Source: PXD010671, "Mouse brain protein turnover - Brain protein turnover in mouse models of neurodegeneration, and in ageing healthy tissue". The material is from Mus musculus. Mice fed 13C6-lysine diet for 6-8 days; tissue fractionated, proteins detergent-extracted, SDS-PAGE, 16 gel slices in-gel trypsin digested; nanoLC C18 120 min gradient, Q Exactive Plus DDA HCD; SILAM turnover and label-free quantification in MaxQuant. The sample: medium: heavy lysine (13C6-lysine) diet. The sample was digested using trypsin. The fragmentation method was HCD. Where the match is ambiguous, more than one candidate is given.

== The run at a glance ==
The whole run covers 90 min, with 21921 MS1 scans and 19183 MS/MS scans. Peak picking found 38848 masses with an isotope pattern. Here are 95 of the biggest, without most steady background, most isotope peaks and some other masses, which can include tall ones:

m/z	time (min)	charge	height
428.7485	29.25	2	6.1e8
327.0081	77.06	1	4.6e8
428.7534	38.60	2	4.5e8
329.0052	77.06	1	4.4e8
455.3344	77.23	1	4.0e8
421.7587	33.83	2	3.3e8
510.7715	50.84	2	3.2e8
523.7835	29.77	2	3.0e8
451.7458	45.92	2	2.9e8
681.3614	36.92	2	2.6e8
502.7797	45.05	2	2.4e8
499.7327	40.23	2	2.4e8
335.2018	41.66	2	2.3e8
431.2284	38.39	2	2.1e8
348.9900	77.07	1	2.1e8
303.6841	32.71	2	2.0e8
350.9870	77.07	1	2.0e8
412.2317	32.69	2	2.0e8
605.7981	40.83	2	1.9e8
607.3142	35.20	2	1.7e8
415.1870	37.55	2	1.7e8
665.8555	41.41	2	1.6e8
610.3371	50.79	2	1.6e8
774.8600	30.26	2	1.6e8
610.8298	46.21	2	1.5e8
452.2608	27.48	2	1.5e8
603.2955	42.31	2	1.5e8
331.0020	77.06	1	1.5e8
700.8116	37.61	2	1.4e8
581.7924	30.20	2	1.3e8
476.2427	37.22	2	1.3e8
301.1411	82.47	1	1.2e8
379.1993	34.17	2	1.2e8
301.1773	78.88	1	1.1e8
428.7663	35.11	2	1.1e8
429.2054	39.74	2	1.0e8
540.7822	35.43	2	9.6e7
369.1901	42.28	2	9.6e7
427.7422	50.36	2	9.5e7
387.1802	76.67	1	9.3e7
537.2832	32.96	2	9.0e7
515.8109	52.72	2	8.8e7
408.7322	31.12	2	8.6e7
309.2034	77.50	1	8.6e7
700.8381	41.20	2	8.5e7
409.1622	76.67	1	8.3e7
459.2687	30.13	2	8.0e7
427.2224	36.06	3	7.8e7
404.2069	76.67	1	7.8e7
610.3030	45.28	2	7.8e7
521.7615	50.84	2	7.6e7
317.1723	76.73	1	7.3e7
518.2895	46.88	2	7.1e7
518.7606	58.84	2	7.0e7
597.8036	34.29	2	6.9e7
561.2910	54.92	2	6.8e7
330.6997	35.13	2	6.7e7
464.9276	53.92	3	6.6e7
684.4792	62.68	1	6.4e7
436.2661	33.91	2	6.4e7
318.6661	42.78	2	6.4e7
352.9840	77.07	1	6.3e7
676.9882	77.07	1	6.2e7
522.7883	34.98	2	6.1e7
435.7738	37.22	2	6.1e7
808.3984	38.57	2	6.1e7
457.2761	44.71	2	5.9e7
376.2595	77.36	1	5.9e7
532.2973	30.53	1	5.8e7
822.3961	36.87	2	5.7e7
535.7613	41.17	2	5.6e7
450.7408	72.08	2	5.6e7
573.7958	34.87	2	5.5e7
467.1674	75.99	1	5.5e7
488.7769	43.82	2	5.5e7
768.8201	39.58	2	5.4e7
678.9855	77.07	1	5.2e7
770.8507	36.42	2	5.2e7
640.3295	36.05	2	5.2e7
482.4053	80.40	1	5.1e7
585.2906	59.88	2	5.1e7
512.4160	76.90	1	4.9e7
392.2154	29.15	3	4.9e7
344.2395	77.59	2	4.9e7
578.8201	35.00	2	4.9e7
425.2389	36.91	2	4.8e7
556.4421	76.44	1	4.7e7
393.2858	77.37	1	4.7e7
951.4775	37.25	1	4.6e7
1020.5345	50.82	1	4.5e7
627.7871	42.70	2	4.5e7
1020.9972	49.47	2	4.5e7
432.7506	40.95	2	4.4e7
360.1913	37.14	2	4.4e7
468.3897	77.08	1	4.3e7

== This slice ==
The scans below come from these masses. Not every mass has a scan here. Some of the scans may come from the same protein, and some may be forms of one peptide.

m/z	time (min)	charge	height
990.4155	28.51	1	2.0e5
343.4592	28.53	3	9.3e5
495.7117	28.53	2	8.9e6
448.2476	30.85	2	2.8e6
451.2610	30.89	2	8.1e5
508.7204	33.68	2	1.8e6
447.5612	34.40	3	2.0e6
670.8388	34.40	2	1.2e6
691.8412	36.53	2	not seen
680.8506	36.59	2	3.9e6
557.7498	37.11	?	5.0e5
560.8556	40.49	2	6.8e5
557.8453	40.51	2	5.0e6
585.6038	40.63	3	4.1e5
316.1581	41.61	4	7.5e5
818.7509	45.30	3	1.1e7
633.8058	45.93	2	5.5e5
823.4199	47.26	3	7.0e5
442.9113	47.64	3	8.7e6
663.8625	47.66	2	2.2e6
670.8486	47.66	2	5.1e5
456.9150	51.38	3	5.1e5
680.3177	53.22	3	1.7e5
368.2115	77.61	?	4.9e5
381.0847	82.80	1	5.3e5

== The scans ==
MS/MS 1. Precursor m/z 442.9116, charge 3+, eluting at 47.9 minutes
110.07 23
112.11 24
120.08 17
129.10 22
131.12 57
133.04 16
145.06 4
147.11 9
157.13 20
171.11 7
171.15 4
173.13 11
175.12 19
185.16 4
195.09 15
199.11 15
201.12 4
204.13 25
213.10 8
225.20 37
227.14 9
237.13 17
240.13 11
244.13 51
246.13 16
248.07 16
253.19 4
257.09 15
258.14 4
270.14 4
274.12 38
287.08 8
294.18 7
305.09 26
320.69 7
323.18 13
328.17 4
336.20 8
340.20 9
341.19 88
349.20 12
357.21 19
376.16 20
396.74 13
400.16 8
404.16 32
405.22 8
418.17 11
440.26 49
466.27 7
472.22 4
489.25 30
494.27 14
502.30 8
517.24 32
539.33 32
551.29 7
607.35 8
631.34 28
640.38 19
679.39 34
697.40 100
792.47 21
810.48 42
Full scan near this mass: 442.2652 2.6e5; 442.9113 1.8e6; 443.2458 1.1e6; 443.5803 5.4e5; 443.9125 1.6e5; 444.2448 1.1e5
Identified fragments: 147.11 y(1), 204.13 y(2), 341.19 y(3), 440.26 y(4), 539.33 y(5), 640.38 y(6), 320.69 y(6)²⁺, 697.40 y(7), 349.20 y(7)²⁺, 810.48 y(8), 274.12 b(2), 418.17 b(4), 517.24 b(5), 129.10 y(1)-H2O, 323.18 y(3)-H2O, 679.39 y(7)-H2O, 340.20 y(7)-H2O²⁺, 792.47 y(8)-H2O, 396.74 y(8)-H2O²⁺, 400.16 b(4)-H2O, 246.13 a(2), 489.25 a(5), 145.06 internal-SG, 171.11 internal-LG, 173.13 internal-TV-CO, 195.09 internal-HG, 201.12 internal-TV, 237.13 internal-VH, 240.13 internal-GTV-H2O, 244.13 internal-SGV, 248.07 internal-C(cam)S, 258.14 internal-GTV, 287.08 internal-C(cam)SG-H2O, 305.09 internal-C(cam)SG, 336.20 internal-VVH, 357.21 internal-SGVL, 404.16 internal-C(cam)SGV, 110.07 imm(H), 133.04 imm(C(cam))
Best match: LC(cam)SGVLGTVVHGK - 0.99
From: Mitochondrial carrier homolog 2 (Mtch2, Q791V5)

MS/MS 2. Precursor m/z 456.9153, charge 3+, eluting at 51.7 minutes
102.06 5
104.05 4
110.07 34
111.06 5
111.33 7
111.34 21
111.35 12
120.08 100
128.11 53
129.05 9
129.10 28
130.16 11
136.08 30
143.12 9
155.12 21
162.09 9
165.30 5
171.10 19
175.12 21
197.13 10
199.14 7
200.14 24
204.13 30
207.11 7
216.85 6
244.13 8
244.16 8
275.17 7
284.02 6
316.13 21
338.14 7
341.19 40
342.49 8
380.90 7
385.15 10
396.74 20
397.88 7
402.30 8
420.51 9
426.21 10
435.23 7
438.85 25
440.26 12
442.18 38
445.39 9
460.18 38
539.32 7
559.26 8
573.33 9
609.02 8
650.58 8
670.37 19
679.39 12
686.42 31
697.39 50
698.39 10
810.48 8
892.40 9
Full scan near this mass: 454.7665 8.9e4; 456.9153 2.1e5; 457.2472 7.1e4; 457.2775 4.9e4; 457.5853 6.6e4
Against scan 1, the neutral mass is about 42.01 Da heavier. Recurring here: that scan's y(2), y(3), y(4), y(5), y(7) and y(8). Moved by the same mass: scan 1's b(2) to 316.13, b(4) to 460.18, b(5) to 559.26.
Identified fragments: 204.13 y(2), 341.19 y(3), 171.10 y(3)²⁺, 440.26 y(4), 539.32 y(5), 697.39 y(7), 810.48 y(8), 316.13 b(2), 460.18 b(4), 559.26 b(5), 129.10 y(1)-H2O, 679.39 y(7)-H2O, 396.74 y(8)-H2O²⁺, 385.15 b(3)-H2O, 442.18 b(4)-H2O, 128.11 a(1), 199.14 internal-VV, 244.13 internal-SGV, 110.07 imm(H)
Best match: (ac)-LC(cam)SGVLGTVVHGK - 0.90
From: Mitochondrial carrier homolog 2 (Mtch2, Q791V5)

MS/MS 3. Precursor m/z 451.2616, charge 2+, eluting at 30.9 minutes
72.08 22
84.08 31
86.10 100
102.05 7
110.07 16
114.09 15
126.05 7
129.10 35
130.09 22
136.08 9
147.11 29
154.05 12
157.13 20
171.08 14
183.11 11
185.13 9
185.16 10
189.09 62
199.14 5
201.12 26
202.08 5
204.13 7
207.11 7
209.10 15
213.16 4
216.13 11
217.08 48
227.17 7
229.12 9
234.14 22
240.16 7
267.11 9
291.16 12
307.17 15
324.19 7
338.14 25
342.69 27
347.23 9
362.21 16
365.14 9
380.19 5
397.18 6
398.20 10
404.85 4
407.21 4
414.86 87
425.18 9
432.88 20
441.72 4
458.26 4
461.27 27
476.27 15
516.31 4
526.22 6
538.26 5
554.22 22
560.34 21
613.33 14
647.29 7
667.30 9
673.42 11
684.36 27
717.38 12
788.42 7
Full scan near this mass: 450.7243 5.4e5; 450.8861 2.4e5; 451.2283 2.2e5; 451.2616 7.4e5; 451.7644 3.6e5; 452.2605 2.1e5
Identified fragments: 240.16 y(2), 516.31 y(4), 717.38 y(6), 788.42 y(7), 185.13 b(2), 613.33 y(5)-NH3, 307.17 y(5)-NH3²⁺, 157.13 a(2), 86.10 imm(L/I), 136.08 imm(Y)
Best match: LASNYISK(+6) - 0.25 / LARQAQSK - 0.20
More than one peptide fits the precursor and some of the fragments.
From: Acyl-coenzyme A thioesterase MBLAC2 (Mblac2, Q8BL86), if the peptide is right

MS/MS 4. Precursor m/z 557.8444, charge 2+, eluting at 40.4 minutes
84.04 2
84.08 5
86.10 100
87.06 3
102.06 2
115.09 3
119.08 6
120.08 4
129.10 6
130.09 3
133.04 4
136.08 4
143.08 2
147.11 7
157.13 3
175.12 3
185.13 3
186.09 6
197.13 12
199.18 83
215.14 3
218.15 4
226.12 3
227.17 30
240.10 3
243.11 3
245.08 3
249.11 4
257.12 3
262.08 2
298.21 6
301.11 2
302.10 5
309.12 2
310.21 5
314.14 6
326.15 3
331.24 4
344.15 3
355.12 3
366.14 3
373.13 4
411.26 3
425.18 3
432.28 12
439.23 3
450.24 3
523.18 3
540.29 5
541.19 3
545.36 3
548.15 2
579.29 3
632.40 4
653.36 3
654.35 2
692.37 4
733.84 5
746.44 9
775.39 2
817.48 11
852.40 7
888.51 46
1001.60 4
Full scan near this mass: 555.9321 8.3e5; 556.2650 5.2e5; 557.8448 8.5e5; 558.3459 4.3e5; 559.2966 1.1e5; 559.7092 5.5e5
Identified fragments: 147.11 y(1), 218.15 y(2), 331.24 y(3), 432.28 y(4), 545.36 y(5), 632.40 y(6), 746.44 y(7), 817.48 y(8), 888.51 y(9), 1001.60 y(10), 227.17 b(2), 298.21 b(3), 129.10 y(1)-H2O, 130.09 y(1)-NH3, 199.18 a(2), 115.09 internal-AA-CO, 143.08 internal-AA, 157.13 internal-IA-CO, 185.13 internal-IA, 186.09 internal-AN, 197.13 internal-IT-H2O, 215.14 internal-IT, 257.12 internal-AAN, 344.15 internal-AANS, 84.08 imm(K-NH3), 86.10 imm(L/I), 87.06 imm(N)
Best match: IIAANSITLAK - 0.99
From: Inositol monophosphatase 1 (Impa1, O55023)

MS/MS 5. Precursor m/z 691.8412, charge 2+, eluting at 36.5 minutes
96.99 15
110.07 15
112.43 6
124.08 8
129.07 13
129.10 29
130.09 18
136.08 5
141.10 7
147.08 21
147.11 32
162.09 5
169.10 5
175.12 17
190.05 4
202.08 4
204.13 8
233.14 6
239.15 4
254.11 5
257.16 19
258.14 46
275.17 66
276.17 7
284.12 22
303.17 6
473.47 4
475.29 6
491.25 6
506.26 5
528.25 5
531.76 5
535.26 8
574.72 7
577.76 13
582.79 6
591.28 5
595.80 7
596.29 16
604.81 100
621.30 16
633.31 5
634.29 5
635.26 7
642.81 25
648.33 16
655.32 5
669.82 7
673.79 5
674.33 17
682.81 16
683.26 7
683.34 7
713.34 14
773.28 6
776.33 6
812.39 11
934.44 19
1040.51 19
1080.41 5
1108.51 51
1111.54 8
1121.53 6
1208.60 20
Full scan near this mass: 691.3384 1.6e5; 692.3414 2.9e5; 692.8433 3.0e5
Identified fragments: 147.11 y(1), 275.17 y(2), 713.34 y(6), 1040.51 y(9), 1111.54 y(10), 1208.60 y(11), 604.81 y(11)²⁺, 648.33 y(12)²⁺, 1108.51 b(11), 129.10 y(1)-H2O, 130.09 y(1)-NH3, 257.16 y(2)-H2O, 258.14 y(2)-NH3, 595.80 y(11)-H2O²⁺, 596.29 y(11)-NH3²⁺, 254.11 b(3)-H2O, 147.08 a(2), 683.34 parent-NH3²⁺, 141.10 internal-PA-CO, 169.10 internal-PA, 284.12 internal-PAD
Best match: SSPADLVTVTDQK, carrying a sodium ion in place of a proton (+21.982 Da) at an undetermined site - 0.90
From: Inositol monophosphatase 1 (Impa1, O55023)

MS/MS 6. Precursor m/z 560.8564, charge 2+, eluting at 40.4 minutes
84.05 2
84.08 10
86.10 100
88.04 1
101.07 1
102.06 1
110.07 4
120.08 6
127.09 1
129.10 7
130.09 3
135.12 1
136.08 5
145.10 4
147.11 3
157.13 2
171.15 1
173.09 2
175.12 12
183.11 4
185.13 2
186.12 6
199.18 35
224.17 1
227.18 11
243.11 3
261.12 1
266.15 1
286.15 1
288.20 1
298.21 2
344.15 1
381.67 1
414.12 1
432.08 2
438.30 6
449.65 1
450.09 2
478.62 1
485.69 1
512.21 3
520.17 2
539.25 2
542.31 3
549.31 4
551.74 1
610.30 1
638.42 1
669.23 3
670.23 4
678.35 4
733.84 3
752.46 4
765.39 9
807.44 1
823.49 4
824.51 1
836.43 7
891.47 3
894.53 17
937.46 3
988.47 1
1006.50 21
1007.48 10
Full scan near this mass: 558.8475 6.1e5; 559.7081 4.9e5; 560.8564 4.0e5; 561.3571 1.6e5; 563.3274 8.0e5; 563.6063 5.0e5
Compared with scan 4, this peptide measures about 6.02 Da heavier. The peaks in common include scan 4's b(2) and b(3). Shifted by that mass: that scan's y(2) to 224.17, y(4) to 438.30, y(6) to 638.42, y(7) to 752.46, y(8) to 823.49.
Identified fragments: 224.17 y(2), 438.30 y(4), 638.42 y(6), 752.46 y(7), 823.49 y(8), 894.53 y(9), 227.18 b(2), 298.21 b(3), 135.12 y(1)-H2O, 199.18 a(2), 157.13 internal-IA-CO, 185.13 internal-IA, 344.15 internal-AANS, 86.10 imm(L/I)
Best match: IIAANSITLAK(+6) - 0.99
From: Inositol monophosphatase 1 (Impa1, O55023)

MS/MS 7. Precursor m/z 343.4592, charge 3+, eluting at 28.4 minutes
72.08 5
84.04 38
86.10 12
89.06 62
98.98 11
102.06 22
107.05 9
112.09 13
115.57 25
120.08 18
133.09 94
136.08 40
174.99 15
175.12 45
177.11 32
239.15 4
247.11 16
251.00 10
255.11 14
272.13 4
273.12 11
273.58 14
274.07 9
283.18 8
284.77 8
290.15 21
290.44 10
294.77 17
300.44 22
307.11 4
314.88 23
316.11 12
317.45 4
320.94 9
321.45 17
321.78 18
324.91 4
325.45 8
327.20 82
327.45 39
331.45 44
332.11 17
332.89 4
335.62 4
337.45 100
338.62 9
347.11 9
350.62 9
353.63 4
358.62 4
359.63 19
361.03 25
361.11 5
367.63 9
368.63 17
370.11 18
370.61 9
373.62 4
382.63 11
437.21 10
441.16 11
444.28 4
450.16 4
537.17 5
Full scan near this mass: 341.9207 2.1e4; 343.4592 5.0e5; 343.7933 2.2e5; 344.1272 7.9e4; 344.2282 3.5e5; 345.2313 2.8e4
Identified fragments: none
Best match: unassigned

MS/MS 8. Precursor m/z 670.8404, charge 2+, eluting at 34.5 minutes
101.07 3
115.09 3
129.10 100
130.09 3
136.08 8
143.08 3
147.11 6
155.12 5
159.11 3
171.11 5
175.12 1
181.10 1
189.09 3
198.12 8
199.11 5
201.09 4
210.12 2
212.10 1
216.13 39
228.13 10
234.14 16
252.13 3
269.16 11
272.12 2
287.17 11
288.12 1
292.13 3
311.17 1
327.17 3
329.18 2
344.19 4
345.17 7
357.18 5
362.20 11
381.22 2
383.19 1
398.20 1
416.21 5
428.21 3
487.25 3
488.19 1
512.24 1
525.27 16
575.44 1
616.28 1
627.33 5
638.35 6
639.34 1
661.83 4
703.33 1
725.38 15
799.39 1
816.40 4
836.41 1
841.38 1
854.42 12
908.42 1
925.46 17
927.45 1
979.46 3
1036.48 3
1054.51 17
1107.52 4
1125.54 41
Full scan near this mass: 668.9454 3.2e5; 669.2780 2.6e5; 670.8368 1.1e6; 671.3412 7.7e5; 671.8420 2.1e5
Identified fragments: 147.11 y(1), 234.14 y(2), 362.20 y(3), 525.27 y(4), 638.35 y(5), 725.38 y(6), 854.42 y(7), 925.46 y(8), 1054.51 y(9), 1125.54 y(10), 627.33 y(11)²⁺, 216.13 b(2), 287.17 b(3), 416.21 b(4), 487.25 b(5), 616.28 b(6), 703.33 b(7), 816.40 b(8), 979.46 b(9), 1107.52 b(10), 129.10 y(1)-H2O, 130.09 y(1)-NH3, 344.19 y(3)-H2O, 345.17 y(3)-NH3, 836.41 y(7)-H2O, 908.42 y(8)-NH3, 1036.48 y(9)-H2O, 198.12 b(2)-H2O, 199.11 b(2)-NH3, 269.16 b(3)-H2O, 398.20 b(4)-H2O, 799.39 b(8)-NH3, 661.83 parent-H2O²⁺, 201.09 internal-AE, 272.12 internal-AEA, 288.12 internal-AES, 292.13 internal-YQ, 311.17 internal-KAE-H2O, 329.18 internal-KAE, 101.07 imm(Q), 136.08 imm(Y)
Best match: SKAEAESLYQSK - 0.99
From: Keratin, type II cytoskeletal 1 (KRT1, P04264, Homo sapiens) (or a close relative), a common contaminant

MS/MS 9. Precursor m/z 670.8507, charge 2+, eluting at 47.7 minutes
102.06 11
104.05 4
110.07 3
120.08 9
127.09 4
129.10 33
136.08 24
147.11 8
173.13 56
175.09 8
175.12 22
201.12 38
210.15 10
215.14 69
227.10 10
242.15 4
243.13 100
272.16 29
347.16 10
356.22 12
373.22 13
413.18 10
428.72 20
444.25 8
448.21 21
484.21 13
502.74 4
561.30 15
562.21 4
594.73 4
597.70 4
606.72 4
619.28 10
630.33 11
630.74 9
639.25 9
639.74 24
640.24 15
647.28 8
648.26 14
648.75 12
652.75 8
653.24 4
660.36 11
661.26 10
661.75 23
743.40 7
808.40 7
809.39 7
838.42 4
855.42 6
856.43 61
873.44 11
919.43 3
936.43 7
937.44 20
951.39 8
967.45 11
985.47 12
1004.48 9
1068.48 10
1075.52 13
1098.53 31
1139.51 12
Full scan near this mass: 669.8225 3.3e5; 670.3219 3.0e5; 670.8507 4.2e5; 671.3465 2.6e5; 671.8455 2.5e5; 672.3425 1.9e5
Identified fragments: 210.15 y(2), 373.22 y(3), 444.25 y(4), 630.33 y(5), 856.43 y(7), 428.72 y(7)²⁺, 985.47 y(8), 243.13 b(2), 356.22 b(3), 838.42 y(7)-H2O, 967.45 y(8)-H2O, 215.14 a(2), 413.18 internal-PEW, 484.21 internal-PEWA, 647.28 internal-PEWAY, 102.06 imm(E), 136.08 imm(Y)
Best match: LEIEPEWAYGK(+6) - 0.99
From: Peptidyl-prolyl cis-trans isomerase FKBP3 (Fkbp3, Q62446)

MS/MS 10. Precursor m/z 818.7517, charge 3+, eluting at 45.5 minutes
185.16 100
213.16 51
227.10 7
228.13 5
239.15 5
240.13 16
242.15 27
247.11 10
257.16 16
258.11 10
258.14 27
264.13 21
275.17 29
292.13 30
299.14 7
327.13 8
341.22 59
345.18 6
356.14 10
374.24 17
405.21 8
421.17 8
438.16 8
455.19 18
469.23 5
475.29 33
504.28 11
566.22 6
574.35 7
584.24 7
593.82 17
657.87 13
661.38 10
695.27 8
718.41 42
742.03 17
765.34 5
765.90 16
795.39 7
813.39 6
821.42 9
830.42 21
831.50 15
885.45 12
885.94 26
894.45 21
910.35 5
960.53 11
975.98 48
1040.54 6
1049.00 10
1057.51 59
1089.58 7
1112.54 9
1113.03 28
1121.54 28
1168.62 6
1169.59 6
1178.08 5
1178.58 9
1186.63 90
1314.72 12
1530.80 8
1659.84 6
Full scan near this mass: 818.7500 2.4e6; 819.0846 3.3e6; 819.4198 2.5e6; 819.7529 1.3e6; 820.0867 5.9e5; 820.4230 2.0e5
Identified fragments: 275.17 y(2), 374.24 y(3), 475.29 y(4), 574.35 y(5), 661.38 y(6), 718.41 y(7), 960.53 y(9), 1089.58 y(10), 1186.63 y(11), 593.82 y(11)²⁺, 1314.72 y(12), 657.87 y(12)²⁺, 1530.80 y(14), 765.90 y(14)²⁺, 1659.84 y(15), 830.42 y(15)²⁺, 894.45 y(16)²⁺, 975.98 y(17)²⁺, 1057.51 y(18)²⁺, 1121.54 y(19)²⁺, 1178.08 y(20)²⁺, 213.16 b(2), 341.22 b(3), 504.28 b(4), 257.16 y(2)-H2O, 258.14 y(2)-NH3, 1168.62 y(11)-H2O, 1169.59 y(11)-NH3, 821.42 y(15)-H2O²⁺, 885.45 y(16)-H2O²⁺, 885.94 y(16)-NH3²⁺, 1049.00 y(18)-NH3²⁺, 1112.54 y(19)-H2O²⁺, 1113.03 y(19)-NH3²⁺, 185.16 a(2), 227.10 internal-PE, 228.13 internal-VQ, 242.15 internal-LQ, 258.11 internal-QE, 264.13 internal-QY-CO, 292.13 internal-QY, 299.14 internal-YY-CO, 327.13 internal-YY, 345.18 internal-SEK, 356.14 internal-PEE, 405.21 internal-LQY, 421.17 internal-YQE, 455.19 internal-QYY, 469.23 internal-PEEL, 1178.58 y(20)²⁺+i
Best match: VLQYYQESEKPEELGSVTVQK - 0.99
From: Mitochondrial carrier homolog 2 (Mtch2, Q791V5)

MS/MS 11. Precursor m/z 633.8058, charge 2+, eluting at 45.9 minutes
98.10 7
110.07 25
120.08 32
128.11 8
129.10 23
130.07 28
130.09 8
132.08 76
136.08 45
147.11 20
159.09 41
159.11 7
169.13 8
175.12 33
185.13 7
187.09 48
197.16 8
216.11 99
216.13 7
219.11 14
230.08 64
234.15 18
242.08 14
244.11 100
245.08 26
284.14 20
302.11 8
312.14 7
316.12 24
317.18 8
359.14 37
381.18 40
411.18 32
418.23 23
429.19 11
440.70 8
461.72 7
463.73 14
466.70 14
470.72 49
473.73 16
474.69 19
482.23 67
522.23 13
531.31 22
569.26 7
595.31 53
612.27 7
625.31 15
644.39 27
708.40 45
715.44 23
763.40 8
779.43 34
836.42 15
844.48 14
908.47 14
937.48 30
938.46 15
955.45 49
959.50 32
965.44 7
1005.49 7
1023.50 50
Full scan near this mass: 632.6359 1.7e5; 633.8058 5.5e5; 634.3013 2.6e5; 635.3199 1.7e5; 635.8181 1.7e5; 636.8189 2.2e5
Identified fragments: 147.11 y(1), 234.15 y(2), 381.18 y(3), 482.23 y(4), 595.31 y(5), 708.40 y(6), 779.43 y(7), 908.47 y(8), 1023.50 y(9), 244.11 b(2), 359.14 b(3), 129.10 y(1)-H2O, 130.09 y(1)-NH3, 216.13 y(2)-H2O, 317.18 y(3)-CH4SO, 418.23 y(4)-CH4SO, 531.31 y(5)-CH4SO, 644.39 y(6)-CH4SO, 715.44 y(7)-CH4SO, 844.48 y(8)-CH4SO, 1005.49 y(9)-H2O, 216.11 a(2), 316.12 internal-DEA, 429.19 internal-DEAL, 159.09 imm(W)
Best match: GWDEALLTM(ox)SK - 0.99
From: Peptidyl-prolyl cis-trans isomerase FKBP3 (Fkbp3, Q62446)

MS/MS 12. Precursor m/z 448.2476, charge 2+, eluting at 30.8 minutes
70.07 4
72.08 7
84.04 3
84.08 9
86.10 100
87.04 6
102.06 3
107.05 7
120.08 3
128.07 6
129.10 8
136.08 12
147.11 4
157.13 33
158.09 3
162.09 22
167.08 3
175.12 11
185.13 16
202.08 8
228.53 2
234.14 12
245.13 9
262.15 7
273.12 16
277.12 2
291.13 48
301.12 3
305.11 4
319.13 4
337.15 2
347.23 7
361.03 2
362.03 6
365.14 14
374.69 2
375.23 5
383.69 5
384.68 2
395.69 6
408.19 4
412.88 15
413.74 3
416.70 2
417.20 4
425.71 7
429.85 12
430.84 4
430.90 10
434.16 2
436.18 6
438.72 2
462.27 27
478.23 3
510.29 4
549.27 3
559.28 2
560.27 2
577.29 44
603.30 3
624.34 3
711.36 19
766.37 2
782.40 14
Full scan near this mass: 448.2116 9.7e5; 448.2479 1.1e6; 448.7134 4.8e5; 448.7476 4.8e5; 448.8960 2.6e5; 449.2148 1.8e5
Identified fragments: 147.11 y(1), 234.14 y(2), 347.23 y(3), 510.29 y(4), 624.34 y(5), 711.36 y(6), 782.40 y(7), 185.13 b(2), 549.27 b(5), 129.10 y(1)-H2O, 157.13 a(2), 365.14 internal-SNY, 436.18 internal-ASNY, 478.23 internal-SNYI, 84.08 imm(K-NH3), 86.10 imm(L/I), 136.08 imm(Y)
Best match: LASNYISK - 0.99
From: Acyl-coenzyme A thioesterase MBLAC2 (Mblac2, Q8BL86)

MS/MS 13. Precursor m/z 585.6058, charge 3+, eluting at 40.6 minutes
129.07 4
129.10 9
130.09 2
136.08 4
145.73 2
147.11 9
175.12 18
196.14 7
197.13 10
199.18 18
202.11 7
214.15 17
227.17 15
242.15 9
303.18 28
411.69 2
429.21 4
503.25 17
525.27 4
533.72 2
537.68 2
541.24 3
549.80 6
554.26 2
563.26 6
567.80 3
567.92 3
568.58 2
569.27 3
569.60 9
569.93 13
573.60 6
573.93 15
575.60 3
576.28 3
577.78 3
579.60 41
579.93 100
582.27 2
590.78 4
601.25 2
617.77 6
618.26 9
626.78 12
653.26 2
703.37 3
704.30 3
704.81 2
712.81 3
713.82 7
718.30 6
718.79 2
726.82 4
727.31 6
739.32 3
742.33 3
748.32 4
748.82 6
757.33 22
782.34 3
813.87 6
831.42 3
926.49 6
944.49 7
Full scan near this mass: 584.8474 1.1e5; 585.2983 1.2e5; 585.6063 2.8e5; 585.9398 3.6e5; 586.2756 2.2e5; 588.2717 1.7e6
Identified fragments: none
Best match: none found

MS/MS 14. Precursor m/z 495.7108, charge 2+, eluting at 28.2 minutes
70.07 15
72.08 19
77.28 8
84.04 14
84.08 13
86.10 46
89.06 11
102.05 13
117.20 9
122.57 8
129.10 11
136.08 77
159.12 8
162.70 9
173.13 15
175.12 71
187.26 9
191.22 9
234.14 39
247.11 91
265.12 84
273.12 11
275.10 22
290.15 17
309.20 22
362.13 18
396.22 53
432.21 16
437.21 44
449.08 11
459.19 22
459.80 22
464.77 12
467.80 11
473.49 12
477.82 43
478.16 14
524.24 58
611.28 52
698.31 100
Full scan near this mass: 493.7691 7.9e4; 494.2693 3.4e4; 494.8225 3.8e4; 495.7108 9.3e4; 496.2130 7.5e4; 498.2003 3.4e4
Identified fragments: 175.12 y(1), 290.15 y(2), 437.21 y(3), 524.24 y(4), 611.28 y(5), 698.31 y(6), 273.12 y(2)-NH3, 275.10 b(2)-H2O, 362.13 b(3)-H2O, 102.05 a(1), 265.12 a(2), 84.04 imm(E-H2O), 136.08 imm(Y)
Best match: EYSSSFDR - 0.99
From: Mitochondrial carrier homolog 2 (Mtch2, Q791V5)

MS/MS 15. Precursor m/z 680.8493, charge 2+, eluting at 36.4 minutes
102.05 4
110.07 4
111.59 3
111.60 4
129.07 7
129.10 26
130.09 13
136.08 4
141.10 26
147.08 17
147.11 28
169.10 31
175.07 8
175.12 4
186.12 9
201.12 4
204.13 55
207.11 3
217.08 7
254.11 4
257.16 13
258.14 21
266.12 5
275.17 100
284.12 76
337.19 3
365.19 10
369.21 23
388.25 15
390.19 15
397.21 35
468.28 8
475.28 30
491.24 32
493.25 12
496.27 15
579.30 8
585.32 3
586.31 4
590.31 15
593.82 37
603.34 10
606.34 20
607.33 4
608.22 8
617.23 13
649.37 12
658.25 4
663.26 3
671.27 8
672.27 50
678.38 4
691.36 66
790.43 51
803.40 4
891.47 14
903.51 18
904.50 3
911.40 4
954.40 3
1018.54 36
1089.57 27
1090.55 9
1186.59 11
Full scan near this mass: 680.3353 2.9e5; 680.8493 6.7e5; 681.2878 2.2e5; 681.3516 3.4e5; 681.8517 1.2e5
Compared with scan 5, the neutral mass is about 21.98 Da lighter. Recurring here: that scan's y(1) and y(2). Moved by the same mass, divided by the ion's charge: scan 5's y(6) to 691.36, y(9) to 1018.54, y(10) to 1089.57, y(11)²⁺ to 593.82.
Identified fragments: 147.11 y(1), 275.17 y(2), 390.19 y(3), 491.24 y(4), 590.31 y(5), 691.36 y(6), 790.43 y(7), 903.51 y(8), 1018.54 y(9), 1089.57 y(10), 593.82 y(11)²⁺, 175.07 b(2), 129.10 y(1)-H2O, 130.09 y(1)-NH3, 257.16 y(2)-H2O, 258.14 y(2)-NH3, 254.11 b(3)-H2O, 147.08 a(2), 141.10 internal-PA-CO, 169.10 internal-PA, 201.12 internal-VT, 217.08 internal-TD, 284.12 internal-PAD, 397.21 internal-PADL, 496.27 internal-PADLV
Best match: SSPADLVTVTDQK - 0.99
From: Inositol monophosphatase 1 (Impa1, O55023)

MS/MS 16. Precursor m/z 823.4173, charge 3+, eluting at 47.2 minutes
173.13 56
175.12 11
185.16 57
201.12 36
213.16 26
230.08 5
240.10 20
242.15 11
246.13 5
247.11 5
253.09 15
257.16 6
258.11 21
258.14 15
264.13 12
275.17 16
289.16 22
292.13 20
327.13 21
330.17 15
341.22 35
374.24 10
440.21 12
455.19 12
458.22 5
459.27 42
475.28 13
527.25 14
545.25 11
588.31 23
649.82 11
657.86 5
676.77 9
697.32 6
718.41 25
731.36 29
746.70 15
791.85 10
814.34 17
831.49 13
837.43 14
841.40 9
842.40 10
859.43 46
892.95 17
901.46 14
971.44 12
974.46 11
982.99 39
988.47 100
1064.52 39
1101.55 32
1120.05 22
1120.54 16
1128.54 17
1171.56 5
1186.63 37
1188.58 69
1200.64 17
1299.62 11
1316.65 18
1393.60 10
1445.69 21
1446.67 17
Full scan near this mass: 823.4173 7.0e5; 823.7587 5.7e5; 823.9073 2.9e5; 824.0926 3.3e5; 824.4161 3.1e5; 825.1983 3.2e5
Identified fragments: 275.17 y(2), 374.24 y(3), 475.28 y(4), 718.41 y(7), 831.49 y(8), 1186.63 y(11), 657.86 y(12)²⁺, 837.43 y(15)²⁺, 901.46 y(16)²⁺, 982.99 y(17)²⁺, 1064.52 y(18)²⁺, 1128.54 y(19)²⁺, 213.16 b(2), 341.22 b(3), 257.16 y(2)-H2O, 258.14 y(2)-NH3, 892.95 y(16)-NH3²⁺, 1120.05 y(19)-NH3²⁺, 185.16 a(2), 455.19 internal-QYY
Best match: VLQYYQE(me)SEKPEELGSVTVQK - 0.40 / VLQYYQESE(me)KPEELGSVTVQK - 0.40
Same sequence; the site is what is uncertain.
From: Mitochondrial carrier homolog 2 (Mtch2, Q791V5), if the peptide is right

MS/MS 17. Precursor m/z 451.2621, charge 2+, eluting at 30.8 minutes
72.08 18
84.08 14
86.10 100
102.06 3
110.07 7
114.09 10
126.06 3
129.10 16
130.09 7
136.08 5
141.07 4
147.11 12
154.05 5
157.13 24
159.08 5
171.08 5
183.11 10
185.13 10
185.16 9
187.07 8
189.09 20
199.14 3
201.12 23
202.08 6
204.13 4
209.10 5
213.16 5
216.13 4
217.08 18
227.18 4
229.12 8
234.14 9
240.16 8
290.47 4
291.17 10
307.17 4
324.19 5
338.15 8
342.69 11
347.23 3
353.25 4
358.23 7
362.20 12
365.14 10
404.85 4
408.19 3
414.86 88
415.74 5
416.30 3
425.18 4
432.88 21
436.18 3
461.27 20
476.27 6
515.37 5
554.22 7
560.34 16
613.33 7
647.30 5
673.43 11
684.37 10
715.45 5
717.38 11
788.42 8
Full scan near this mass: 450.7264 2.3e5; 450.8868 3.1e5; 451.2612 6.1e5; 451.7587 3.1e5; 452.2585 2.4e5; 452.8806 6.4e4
Identified fragments: 147.11 y(1), 416.30 y(3), 515.37 y(4), 715.45 y(6), 358.23 y(6)²⁺, 415.74 y(7)²⁺, 187.07 b(2), 129.10 y(1)-H2O, 130.09 y(1)-NH3, 159.08 a(2), 72.08 imm(V), 84.08 imm(K-NH3), 86.10 imm(L/I), 102.06 imm(E)
Best match: ADAEVLRK - 0.35 / LASNYISK(+6) - 0.20
More than one peptide fits the precursor and some of the fragments.
From: Annexin A5 (Anxa5, P48036), if the peptide is right

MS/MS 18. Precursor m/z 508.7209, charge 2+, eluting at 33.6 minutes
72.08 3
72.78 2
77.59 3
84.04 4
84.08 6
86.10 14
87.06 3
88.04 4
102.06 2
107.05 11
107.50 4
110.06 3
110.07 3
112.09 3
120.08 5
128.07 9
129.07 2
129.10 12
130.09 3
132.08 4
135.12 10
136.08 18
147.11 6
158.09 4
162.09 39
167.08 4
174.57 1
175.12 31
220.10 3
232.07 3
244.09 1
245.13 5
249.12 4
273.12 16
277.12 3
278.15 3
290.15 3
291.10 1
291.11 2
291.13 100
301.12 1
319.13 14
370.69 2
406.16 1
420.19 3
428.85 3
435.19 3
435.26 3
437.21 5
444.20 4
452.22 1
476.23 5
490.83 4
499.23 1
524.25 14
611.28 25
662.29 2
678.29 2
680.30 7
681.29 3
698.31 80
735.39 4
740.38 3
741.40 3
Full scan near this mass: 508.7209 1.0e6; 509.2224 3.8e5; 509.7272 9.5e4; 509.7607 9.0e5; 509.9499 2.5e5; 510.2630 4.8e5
Against scan 14, the neutral mass is about 26.02 Da heavier. The peaks in common include that scan's y(1), y(2), y(3), y(4), y(5) and y(6).
Identified fragments: 175.12 y(1), 290.15 y(2), 437.21 y(3), 524.25 y(4), 611.28 y(5), 698.31 y(6), 319.13 b(2), 406.16 b(3), 158.09 y(1)-NH3, 273.12 y(2)-NH3, 420.19 y(3)-NH3, 680.30 y(6)-H2O, 681.29 y(6)-NH3, 301.12 b(2)-H2O, 128.07 a(1), 291.13 a(2), 84.04 imm(E-H2O), 88.04 imm(D), 102.06 imm(E), 112.09 imm(R-NH3), 120.08 imm(F), 136.08 imm(Y)
Best match: (+26)-EYSSSFDR - 0.80
From: Mitochondrial carrier homolog 2 (Mtch2, Q791V5), if the peptide is right

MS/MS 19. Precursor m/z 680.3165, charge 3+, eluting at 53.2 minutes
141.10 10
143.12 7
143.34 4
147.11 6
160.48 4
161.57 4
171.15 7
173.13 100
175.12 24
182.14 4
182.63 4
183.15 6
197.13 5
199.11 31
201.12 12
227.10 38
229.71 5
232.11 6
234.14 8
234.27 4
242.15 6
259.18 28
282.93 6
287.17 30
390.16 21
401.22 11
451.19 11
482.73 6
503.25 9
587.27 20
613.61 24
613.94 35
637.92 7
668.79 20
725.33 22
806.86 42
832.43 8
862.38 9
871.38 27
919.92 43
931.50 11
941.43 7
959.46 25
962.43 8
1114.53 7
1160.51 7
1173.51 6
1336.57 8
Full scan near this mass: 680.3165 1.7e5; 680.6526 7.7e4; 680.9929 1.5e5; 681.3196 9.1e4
Identified fragments: 147.11 y(1), 234.14 y(2), 451.19 y(4), 1173.51 y(11), 1336.57 y(12), 668.79 y(12)²⁺, 725.33 y(13)²⁺, 806.86 y(14)²⁺, 871.38 y(15)²⁺, 919.92 y(16)²⁺, 613.61 y(16)³⁺, 201.12 b(2), 862.38 y(15)-H2O²⁺, 173.13 a(2), 199.11 internal-PE-CO, 227.10 internal-PE, 242.15 internal-LQ, 390.16 internal-PEY, 613.94 y(16)³⁺+i
Best match: SLPEYLYSSGLLQDC(cam)GSK and a sodium ion in place of a proton (+21.982 Da), position not fixed by the fragments - 0.90
From: Acyl-coenzyme A thioesterase MBLAC2 (Mblac2, Q8BL86)

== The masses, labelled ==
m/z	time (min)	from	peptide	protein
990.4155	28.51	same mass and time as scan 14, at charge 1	EYSSSFDR	Mtch2
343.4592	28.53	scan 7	unassigned	-
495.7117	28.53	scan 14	EYSSSFDR	Mtch2
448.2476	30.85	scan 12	LASNYISK	Mblac2
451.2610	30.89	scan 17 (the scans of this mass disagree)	ADAEVLRK (only a guess)	Anxa5, if the peptide is right
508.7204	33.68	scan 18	(+26)-EYSSSFDR (uncertain)	Mtch2, if the peptide is right
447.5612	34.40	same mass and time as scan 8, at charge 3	SKAEAESLYQSK	KRT1 of Homo sapiens (or a close relative), a contaminant
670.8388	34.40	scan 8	SKAEAESLYQSK	KRT1 of Homo sapiens (or a close relative), a contaminant
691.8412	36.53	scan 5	SSPADLVTVTDQK, carrying a sodium ion in place of a proton (+21.982 Da) at an undetermined site	Impa1
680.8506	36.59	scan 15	SSPADLVTVTDQK	Impa1
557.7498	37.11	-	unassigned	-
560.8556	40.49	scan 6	IIAANSITLAK(+6)	Impa1
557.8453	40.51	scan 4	IIAANSITLAK	Impa1
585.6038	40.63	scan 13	unassigned	-
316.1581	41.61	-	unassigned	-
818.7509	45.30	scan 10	VLQYYQESEKPEELGSVTVQK	Mtch2
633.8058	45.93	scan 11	GWDEALLTM(ox)SK	Fkbp3
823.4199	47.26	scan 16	VLQYYQE(me)SEKPEELGSVTVQK (only a guess)	Mtch2, if the peptide is right
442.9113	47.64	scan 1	LC(cam)SGVLGTVVHGK	Mtch2
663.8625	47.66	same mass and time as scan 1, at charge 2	LC(cam)SGVLGTVVHGK	Mtch2
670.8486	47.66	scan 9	LEIEPEWAYGK(+6)	Fkbp3
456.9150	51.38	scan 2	(ac)-LC(cam)SGVLGTVVHGK	Mtch2
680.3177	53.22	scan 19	SLPEYLYSSGLLQDC(cam)GSK and a sodium ion in place of a proton (+21.982 Da), position not fixed by the fragments	Mblac2
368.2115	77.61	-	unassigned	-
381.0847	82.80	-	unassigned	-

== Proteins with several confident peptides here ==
- Scans 1, 2, 10 and 14: 3 peptides of Mitochondrial carrier homolog 2 (Mtch2, Q791V5). These scans cover residues 78-119 of its 303 residues. Scans 16 and 18 may belong here too.
- Scans 4, 5, 6 and 15: 2 peptides of Inositol monophosphatase 1 (Impa1, O55023). These scans cover residues 37-49 and 250-260 of its 277 residues.
- Scans 9 and 11: 2 peptides of Peptidyl-prolyl cis-trans isomerase FKBP3 (Fkbp3, Q62446). These scans cover residues 174-184 and 190-200 of its 224 residues.
- Scans 12 and 19: 2 peptides of Acyl-coenzyme A thioesterase MBLAC2 (Mblac2, Q8BL86). These scans cover residues 52-69 and 243-250 of its 279 residues. Scan 3 may belong here too.